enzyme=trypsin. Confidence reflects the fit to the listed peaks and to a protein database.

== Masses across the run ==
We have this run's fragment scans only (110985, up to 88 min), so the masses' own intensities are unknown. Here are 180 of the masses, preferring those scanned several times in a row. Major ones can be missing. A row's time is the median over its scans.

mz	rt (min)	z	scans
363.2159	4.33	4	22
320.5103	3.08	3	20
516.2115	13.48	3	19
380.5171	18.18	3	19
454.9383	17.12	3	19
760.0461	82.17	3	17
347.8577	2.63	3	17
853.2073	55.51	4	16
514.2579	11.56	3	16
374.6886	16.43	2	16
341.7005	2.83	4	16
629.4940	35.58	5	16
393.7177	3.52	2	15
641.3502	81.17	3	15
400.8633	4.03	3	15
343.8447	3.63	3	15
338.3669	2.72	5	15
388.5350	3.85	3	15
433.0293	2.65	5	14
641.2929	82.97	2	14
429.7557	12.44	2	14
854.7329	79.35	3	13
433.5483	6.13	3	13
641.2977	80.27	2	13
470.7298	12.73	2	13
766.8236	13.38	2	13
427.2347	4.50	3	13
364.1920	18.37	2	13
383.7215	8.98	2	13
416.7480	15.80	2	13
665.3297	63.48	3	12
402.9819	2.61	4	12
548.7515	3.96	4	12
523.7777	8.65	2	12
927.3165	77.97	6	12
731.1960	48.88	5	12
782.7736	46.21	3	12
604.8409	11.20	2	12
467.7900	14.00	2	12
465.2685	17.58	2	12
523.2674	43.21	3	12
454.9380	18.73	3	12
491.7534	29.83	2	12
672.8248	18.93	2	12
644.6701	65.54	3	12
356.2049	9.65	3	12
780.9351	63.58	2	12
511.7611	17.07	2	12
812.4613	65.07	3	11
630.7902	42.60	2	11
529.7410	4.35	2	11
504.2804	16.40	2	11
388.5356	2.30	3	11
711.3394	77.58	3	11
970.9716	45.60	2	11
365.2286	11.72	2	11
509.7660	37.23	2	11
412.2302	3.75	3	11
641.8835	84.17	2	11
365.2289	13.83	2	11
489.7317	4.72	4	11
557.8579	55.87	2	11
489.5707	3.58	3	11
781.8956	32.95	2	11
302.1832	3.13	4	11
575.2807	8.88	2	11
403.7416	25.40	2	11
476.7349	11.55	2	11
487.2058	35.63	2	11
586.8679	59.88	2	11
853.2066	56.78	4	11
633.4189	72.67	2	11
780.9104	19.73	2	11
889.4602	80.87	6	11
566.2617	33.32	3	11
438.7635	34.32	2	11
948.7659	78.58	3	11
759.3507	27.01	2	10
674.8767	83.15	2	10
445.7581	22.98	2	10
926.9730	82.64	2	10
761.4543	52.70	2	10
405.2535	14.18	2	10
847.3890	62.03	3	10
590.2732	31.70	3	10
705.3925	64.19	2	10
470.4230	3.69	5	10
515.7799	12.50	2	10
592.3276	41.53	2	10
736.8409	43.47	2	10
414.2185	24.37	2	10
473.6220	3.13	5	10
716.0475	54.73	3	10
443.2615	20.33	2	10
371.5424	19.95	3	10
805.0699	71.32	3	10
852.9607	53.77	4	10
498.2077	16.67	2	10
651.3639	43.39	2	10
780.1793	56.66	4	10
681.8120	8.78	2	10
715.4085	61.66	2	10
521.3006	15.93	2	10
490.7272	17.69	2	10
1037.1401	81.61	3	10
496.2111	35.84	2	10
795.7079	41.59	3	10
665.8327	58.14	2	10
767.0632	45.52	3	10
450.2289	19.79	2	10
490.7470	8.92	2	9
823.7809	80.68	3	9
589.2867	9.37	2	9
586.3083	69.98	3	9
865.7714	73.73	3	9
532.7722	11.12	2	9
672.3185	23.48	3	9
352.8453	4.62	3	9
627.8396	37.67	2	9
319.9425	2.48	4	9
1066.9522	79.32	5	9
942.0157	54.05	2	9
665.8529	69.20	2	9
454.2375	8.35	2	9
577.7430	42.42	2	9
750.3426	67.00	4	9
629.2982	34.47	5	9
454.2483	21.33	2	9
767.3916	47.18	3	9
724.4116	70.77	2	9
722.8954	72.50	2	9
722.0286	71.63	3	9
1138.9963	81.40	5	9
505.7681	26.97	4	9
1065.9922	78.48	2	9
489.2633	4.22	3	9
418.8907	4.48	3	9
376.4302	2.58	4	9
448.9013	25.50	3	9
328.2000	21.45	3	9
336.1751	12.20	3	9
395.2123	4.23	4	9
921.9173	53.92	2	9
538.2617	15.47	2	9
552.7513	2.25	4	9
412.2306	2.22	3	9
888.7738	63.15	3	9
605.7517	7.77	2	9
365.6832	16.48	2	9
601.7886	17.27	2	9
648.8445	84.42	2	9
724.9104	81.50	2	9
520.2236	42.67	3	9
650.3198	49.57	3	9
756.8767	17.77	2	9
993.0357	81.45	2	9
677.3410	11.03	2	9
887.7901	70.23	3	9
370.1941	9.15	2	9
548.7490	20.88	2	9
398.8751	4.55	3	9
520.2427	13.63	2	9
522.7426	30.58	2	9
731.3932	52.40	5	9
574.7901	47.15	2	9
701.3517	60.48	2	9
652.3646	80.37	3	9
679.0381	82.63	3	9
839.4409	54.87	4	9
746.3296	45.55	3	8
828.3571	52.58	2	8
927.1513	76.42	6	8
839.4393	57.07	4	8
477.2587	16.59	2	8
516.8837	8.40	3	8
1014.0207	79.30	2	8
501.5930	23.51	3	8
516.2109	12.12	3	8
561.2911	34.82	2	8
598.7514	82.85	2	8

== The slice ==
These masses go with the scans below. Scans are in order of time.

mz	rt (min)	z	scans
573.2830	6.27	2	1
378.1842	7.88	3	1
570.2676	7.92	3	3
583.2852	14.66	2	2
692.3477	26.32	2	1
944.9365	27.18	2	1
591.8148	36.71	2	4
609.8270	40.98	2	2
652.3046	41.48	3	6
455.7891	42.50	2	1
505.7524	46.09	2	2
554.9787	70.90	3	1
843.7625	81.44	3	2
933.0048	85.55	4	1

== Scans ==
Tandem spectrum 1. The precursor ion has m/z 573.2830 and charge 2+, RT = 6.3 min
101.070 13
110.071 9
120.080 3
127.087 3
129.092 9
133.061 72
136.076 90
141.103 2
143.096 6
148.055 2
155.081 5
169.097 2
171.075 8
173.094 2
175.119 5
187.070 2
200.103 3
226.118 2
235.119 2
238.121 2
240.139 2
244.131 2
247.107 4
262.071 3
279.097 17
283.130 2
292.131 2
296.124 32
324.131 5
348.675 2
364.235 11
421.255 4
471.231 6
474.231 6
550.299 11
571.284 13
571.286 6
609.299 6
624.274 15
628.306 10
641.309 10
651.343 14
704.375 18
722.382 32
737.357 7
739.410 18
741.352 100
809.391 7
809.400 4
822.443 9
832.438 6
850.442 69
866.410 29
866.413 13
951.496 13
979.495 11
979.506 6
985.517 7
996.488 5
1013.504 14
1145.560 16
Match: LIHGETAQYN (very strong)
Peak annotations:
133.061,y1
296.124,y2
364.235,b3
421.255,b4
550.299,b5
651.343,b6
722.382,b7
850.442,b8
1013.504,b9
279.097,y2-NH3
704.375,b7-H2O
832.438,b8-H2O
996.488,b9-NH3
822.443,a8
1145.560,precursor
187.070,int(GE)
200.103,int(AQ)
292.131,int(QY)
324.131,int(HGE)
101.070,imm. Q
110.071,imm. H
136.076,imm. Y

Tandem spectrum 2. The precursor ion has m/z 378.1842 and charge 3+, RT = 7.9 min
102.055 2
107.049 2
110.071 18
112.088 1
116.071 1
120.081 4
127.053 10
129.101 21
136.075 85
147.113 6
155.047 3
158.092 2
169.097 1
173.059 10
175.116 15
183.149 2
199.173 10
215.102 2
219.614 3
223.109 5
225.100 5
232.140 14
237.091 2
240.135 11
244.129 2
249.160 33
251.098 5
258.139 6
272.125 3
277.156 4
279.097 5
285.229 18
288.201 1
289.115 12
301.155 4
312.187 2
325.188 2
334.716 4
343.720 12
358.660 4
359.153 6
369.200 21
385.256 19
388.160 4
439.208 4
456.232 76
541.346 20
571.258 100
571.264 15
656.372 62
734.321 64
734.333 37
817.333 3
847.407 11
Match: DGILYDSHGR (very strong)
Peak annotations:
232.140,y2
369.200,y3
456.232,y4
571.258,y5
734.321,y6
847.407,y7
158.092,y1-NH3
439.208,y4-NH3
219.614,y4-H2O++
358.660,y6-H2O++
359.153,y6-NH3++
155.047,b2-H2O
225.100,int(SH)
249.160,int(LY-CO)
277.156,int(LY)
279.097,int(YD)
110.071,imm. H
112.088,imm. R-NH3
136.075,imm. Y

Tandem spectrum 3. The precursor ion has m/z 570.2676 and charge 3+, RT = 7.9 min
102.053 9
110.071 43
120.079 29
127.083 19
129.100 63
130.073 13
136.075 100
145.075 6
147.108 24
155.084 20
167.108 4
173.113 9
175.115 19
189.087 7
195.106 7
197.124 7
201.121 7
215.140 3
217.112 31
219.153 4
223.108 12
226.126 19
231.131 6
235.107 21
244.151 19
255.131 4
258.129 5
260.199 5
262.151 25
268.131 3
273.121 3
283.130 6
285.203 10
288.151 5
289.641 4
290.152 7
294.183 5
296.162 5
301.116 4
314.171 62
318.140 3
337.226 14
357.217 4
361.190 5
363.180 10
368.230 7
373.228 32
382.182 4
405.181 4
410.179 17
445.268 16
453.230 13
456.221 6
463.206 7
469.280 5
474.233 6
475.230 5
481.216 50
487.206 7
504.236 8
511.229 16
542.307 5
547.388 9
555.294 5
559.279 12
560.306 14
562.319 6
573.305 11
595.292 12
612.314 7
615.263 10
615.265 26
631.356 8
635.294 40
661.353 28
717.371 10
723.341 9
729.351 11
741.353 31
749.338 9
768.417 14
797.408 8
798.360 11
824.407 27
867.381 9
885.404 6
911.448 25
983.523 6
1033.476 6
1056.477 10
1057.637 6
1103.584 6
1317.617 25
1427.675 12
Match: DFQGLNSGGDSRPDSR as its M+1 isotope (weak)
Peak annotations:
262.151,y2
474.233,y4
717.371,y6
1033.476,y10
1317.617,y13
723.341,y14++
456.221,y4-H2O
612.314,y5-H2O
1427.675,y14-H2O
235.107,a2
120.079,imm. F

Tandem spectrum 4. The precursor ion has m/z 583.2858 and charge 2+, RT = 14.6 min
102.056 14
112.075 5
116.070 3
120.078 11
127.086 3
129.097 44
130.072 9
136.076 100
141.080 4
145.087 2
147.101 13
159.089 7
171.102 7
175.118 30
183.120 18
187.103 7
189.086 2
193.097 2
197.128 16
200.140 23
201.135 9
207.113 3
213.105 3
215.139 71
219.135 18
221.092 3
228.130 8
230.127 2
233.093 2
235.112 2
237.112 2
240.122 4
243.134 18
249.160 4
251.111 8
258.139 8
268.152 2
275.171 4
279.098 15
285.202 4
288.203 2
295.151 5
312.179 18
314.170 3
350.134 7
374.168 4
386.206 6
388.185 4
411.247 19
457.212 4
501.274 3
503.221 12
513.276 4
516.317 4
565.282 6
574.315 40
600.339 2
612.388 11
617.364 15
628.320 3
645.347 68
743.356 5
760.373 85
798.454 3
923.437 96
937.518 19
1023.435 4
Match: ELYDAYVHR (very strong)
Peak annotations:
175.118,y1
312.179,y2
411.247,y3
574.315,y4
645.347,y5
760.373,y6
923.437,y7
243.134,b2
295.151,y2-NH3
628.320,y5-NH3
743.356,y6-NH3
388.185,b3-H2O
503.221,b4-H2O
102.056,a1
215.139,a2
279.098,int(YD)
350.134,int(YDA)
136.076,imm. Y

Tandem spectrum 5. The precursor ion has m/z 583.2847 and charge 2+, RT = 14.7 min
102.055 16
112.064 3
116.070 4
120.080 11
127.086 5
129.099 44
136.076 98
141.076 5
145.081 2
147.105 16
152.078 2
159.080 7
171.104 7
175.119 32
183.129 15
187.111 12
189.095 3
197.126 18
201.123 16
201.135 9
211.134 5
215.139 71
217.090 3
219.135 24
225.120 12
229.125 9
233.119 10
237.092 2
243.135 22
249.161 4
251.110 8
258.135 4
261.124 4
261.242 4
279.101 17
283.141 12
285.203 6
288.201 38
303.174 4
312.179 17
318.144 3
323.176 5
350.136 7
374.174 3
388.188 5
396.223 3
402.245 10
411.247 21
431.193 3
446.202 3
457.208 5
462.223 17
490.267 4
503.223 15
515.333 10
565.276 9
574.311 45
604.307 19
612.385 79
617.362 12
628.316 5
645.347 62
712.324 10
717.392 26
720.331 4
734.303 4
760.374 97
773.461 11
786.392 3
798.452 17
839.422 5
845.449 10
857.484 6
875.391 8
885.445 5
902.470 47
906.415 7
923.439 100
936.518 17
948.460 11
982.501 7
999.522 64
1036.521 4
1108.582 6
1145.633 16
Same precursor as scan 4 and at about the same time. Recurring here: scan 4's b2, y1, y2, y3, y4, y5, y6 and y7.
Match: ELYDAYVHR (very strong)
Peak annotations:
175.119,y1
312.179,y2
411.247,y3
574.311,y4
645.347,y5
323.176,y5++
760.374,y6
923.439,y7
462.223,y7++
1036.521,y8
243.135,b2
628.316,y5-NH3
906.415,y7-NH3
388.188,b3-H2O
102.055,a1
215.139,a2
279.101,int(YD)
350.136,int(YDA)
136.076,imm. Y

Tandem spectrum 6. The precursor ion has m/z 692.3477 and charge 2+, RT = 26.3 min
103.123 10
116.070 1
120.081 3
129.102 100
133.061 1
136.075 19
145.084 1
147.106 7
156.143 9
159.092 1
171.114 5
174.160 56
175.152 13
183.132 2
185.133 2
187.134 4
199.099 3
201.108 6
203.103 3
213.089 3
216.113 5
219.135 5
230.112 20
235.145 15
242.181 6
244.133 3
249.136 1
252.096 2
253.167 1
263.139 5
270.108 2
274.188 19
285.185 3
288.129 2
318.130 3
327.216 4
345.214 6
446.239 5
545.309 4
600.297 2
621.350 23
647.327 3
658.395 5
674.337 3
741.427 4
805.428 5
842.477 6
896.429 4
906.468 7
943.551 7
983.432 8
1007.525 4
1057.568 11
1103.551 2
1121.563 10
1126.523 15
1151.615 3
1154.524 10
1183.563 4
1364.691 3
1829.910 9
Match: YVNTTM(+15.99)LVGDVR (very strong)
Peak annotations:
274.188,y2
446.239,y4
545.309,y5
658.395,y6
805.428,y7
906.468,y8
1007.525,y9
1121.563,y10
263.139,b2
741.427,y7-CH4SO
842.477,y8-CH4SO
1057.568,y10-CH4SO
1103.551,y10-H2O
235.145,a2
136.075,imm. Y

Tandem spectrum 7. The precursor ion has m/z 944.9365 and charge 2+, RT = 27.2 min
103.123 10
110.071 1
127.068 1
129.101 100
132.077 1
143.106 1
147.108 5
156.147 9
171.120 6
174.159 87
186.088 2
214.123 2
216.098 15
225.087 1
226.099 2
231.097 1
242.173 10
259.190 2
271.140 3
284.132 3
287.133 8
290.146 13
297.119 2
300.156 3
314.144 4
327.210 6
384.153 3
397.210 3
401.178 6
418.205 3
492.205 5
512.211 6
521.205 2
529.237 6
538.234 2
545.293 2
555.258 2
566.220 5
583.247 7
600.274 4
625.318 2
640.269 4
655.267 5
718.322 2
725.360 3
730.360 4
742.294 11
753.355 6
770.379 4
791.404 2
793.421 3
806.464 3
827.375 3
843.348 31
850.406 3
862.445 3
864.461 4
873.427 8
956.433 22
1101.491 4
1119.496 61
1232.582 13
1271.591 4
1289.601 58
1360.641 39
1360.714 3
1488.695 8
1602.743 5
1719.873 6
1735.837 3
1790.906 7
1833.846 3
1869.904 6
Match: TNANQAGIYITSYSDDR (very strong)
Peak annotations:
290.146,y2
492.205,y4
655.267,y5
742.294,y6
843.348,y7
956.433,y8
1119.496,y9
1232.582,y10
1289.601,y11
1360.641,y12
1488.695,y13
1602.743,y14
216.098,b2
287.133,b3
401.178,b4
529.237,b5
600.274,b6
770.379,b8
1101.491,y9-H2O
1271.591,y11-H2O
384.153,b4-NH3
512.211,b5-NH3
583.247,b6-NH3
640.269,b7-NH3
753.355,b8-NH3
186.088,int(NA)
314.144,int(ANQ)

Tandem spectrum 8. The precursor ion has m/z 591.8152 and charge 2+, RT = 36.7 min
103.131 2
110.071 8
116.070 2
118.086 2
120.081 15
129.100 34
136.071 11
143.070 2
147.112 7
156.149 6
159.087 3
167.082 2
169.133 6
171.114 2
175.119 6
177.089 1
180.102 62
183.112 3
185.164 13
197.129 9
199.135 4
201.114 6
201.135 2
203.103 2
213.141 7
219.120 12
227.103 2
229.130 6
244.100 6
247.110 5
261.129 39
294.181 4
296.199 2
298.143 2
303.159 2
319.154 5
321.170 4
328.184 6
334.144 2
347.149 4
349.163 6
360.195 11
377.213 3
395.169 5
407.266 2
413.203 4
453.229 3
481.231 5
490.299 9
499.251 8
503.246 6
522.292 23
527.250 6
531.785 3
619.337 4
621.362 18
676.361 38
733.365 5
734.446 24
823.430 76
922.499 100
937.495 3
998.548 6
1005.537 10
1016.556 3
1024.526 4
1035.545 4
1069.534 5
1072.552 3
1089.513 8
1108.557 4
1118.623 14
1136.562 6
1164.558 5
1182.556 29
Match: IM(+15.99)VFGEITTR (very strong)
Peak annotations:
175.119,y1
377.213,y3
490.299,y4
619.337,y5
676.361,y6
823.430,y7
922.499,y8
1069.534,y9
261.129,b2
360.195,b3
1005.537,y9-CH4SO
197.129,b2-CH4SO
296.199,b3-CH4SO
120.081,imm. F

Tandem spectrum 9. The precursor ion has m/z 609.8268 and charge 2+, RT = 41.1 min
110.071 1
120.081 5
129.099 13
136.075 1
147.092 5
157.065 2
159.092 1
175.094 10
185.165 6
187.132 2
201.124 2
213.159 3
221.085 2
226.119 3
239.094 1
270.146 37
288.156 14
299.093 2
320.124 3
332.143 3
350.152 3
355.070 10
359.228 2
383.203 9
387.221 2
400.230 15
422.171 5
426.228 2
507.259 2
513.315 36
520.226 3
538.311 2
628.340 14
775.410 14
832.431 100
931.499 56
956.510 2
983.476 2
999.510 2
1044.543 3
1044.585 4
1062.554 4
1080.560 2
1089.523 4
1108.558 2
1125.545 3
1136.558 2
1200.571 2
Match: SSIVGFDLPQR (very strong)
Peak annotations:
400.230,y3
513.315,y4
628.340,y5
775.410,y6
832.431,y7
931.499,y8
1044.585,y9
288.156,b3
387.221,b4
1044.543,b10
383.203,y3-NH3
270.146,b3-H2O
359.228,a4
185.165,int(IV-CO)
201.124,int(SI)
213.159,int(IV)
226.119,int(PQ)
320.124,int(GFD)
120.081,imm. F

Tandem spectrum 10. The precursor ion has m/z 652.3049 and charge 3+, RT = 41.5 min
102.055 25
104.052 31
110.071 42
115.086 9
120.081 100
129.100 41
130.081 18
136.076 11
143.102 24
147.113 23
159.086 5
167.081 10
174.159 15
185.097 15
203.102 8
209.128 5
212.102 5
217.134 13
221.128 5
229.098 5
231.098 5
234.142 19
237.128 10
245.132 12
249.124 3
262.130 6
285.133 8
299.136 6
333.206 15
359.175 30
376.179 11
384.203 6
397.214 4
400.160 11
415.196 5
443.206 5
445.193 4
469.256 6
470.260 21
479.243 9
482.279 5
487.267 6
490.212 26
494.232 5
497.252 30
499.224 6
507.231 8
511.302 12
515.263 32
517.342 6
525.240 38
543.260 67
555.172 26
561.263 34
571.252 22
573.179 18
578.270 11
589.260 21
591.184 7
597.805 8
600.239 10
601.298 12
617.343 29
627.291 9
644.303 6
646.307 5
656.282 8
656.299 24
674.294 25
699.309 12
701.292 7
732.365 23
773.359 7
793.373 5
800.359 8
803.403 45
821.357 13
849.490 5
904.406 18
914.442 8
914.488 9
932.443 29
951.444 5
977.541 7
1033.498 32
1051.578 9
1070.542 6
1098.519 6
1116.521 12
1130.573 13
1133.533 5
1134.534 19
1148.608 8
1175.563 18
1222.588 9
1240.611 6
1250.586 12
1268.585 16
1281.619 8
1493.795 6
Match: MPFNPSFTTEADFHVSK (very strong)
Peak annotations:
147.113,y1
234.142,y2
617.343,y5
732.365,y6
803.403,y7
932.443,y8
1033.498,y9
1134.534,y10
1281.619,y11
229.098,b2
490.212,b4
674.294,b6
821.357,b7
129.100,y1-H2O
914.442,y8-H2O
1116.521,y10-H2O
656.282,b6-H2O
904.406,b8-H2O
793.373,a7
646.307,precursor-H2O+++
299.136,int(NPS)
384.203,int(FHV)
400.160,int(DFH)
102.055,imm. E
104.052,imm. M
110.071,imm. H
120.081,imm. F

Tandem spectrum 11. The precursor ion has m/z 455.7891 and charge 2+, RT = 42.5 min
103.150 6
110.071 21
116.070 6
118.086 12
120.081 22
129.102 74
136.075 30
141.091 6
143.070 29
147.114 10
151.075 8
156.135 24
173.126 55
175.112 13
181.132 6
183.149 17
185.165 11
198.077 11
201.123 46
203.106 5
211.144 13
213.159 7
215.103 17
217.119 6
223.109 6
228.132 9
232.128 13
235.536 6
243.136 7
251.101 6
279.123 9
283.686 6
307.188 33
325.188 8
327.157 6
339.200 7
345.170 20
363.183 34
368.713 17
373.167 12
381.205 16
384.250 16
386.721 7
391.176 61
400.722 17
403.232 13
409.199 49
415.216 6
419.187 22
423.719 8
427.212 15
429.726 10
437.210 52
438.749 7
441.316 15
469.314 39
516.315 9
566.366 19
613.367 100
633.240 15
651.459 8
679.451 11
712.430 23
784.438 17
Match: KLNIPINV (moderate)
Peak annotations:
118.086,y1
232.128,y2
469.314,b4
566.366,b5
283.686,b5++
679.451,b6
215.103,y2-NH3
339.200,b3-NH3
441.316,a4
651.459,a6

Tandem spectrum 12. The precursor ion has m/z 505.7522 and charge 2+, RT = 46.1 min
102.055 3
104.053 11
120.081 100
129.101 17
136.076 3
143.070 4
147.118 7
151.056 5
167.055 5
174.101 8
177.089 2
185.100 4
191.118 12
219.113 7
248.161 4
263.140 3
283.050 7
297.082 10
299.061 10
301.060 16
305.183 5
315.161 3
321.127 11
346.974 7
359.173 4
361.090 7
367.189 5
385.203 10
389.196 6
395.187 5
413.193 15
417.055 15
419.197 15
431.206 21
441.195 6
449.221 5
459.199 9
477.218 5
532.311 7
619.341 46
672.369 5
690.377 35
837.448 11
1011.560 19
Match: (+42.01)-MFASINSAK (very strong)
Peak annotations:
305.183,y3
532.311,y5
619.341,y6
690.377,y7
837.448,y8
321.127,b2
129.101,y1-H2O
672.369,y7-H2O
191.118,int(FA-CO)
219.113,int(FA)
104.053,imm. M
120.081,imm. F

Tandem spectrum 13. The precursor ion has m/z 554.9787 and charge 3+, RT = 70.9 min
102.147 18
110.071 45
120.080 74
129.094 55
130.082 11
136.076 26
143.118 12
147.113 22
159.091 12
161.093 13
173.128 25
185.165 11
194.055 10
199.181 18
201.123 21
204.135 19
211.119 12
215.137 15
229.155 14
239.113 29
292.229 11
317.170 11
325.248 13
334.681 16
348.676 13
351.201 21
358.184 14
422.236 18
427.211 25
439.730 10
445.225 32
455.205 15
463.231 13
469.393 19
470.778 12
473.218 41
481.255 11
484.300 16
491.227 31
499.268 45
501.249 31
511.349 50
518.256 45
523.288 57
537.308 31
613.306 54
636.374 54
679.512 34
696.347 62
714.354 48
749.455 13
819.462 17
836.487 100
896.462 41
Match: HTLFNTLSLLTAFGK (very strong)
Peak annotations:
147.113,y1
204.135,y2
351.201,y3
422.236,y4
523.288,y5
636.374,y6
749.455,y7
836.487,y8
239.113,b2
499.268,b4
613.306,b5
714.354,b6
819.462,y8-NH3
481.255,b4-H2O
696.347,b6-H2O
348.676,b6-H2O++
896.462,b8-H2O
211.119,a2
173.128,int(LS-CO)
201.123,int(LS)
215.137,int(TL)
110.071,imm. H
120.080,imm. F

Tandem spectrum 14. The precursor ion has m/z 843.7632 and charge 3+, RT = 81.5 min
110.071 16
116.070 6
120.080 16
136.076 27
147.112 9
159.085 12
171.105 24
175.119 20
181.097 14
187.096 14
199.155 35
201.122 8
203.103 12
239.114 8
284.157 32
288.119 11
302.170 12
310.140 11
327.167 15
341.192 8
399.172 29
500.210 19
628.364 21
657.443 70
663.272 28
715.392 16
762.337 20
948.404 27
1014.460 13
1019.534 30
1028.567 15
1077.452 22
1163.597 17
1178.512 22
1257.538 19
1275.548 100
Match: STLINVLTGELLPTEGEVYTHEN (strong)
Peak annotations:
500.210,y4
663.272,y5
762.337,y6
948.404,y8
1077.452,y9
1178.512,y10
1275.548,y11
302.170,b3
628.364,b6
1028.567,b10
1257.538,y11-H2O
284.157,b3-H2O
239.114,int(TH)
288.119,int(TGE)
110.071,imm. H
136.076,imm. Y

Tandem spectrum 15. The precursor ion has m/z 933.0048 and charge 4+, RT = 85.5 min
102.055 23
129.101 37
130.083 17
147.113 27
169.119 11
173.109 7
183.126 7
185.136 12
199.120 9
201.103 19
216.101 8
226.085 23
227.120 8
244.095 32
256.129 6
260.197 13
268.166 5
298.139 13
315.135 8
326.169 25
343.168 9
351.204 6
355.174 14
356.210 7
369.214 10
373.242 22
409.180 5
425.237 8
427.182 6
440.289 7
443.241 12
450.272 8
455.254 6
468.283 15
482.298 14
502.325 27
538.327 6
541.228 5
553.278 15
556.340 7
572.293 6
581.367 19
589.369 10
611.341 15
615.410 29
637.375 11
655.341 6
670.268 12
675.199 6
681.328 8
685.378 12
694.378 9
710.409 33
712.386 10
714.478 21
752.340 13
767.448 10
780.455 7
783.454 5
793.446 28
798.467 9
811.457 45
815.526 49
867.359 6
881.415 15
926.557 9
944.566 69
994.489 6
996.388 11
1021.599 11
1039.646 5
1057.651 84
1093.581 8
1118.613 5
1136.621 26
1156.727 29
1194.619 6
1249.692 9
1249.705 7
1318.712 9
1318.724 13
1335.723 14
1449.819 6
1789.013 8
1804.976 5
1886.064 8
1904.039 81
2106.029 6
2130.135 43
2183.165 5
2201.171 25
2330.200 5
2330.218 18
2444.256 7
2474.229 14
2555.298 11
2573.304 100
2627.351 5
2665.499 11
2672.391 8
Match: VPASLLETPIDLSLKPNDPEAENEVLETVLELIK (very strong)
Peak annotations:
147.113,y1
260.197,y2
502.325,y4
615.410,y5
714.478,y6
815.526,y7
944.566,y8
1057.651,y9
1156.727,y10
268.166,b3
468.283,b5
581.367,b6
710.409,b7
811.457,b8
1021.599,b10
1136.621,b11
1249.705,b12
1449.819,b14
1789.013,b17
1904.039,b18
2130.135,b20
2201.171,b21
2330.218,b22
2444.256,b23
2573.304,b24
2672.391,b25
926.557,y8-H2O
1039.646,y9-H2O
450.272,b5-H2O
793.446,b8-H2O
1118.613,b11-H2O
1318.724,b13-H2O
780.455,b15-H2O++
2183.165,b21-H2O
2555.298,b24-H2O
440.289,a5
244.095,int(EN)
256.129,int(PAS)
298.139,int(PEA)
326.169,int(PID)
369.214,int(PASL)
427.182,int(PEAE)
482.298,int(PASLL)
541.228,int(PEAEN)
611.341,int(PASLLE)
670.268,int(PEAENE)
102.055,imm. E

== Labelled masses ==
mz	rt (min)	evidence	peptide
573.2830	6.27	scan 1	LIHGETAQYN
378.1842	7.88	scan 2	DGILYDSHGR
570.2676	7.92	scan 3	DFQGLNSGGDSRPDSR as its M+1 isotope (only a guess)
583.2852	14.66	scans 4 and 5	ELYDAYVHR
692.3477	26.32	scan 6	YVNTTM(+15.99)LVGDVR
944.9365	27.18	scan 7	TNANQAGIYITSYSDDR
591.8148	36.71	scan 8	IM(+15.99)VFGEITTR
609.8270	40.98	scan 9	SSIVGFDLPQR
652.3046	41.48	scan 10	MPFNPSFTTEADFHVSK
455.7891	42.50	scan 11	KLNIPINV (uncertain)
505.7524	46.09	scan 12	(+42.01)-MFASINSAK
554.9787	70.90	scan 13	HTLFNTLSLLTAFGK
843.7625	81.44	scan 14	STLINVLTGELLPTEGEVYTHEN
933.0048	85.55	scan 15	VPASLLETPIDLSLKPNDPEAENEVLETVLELIK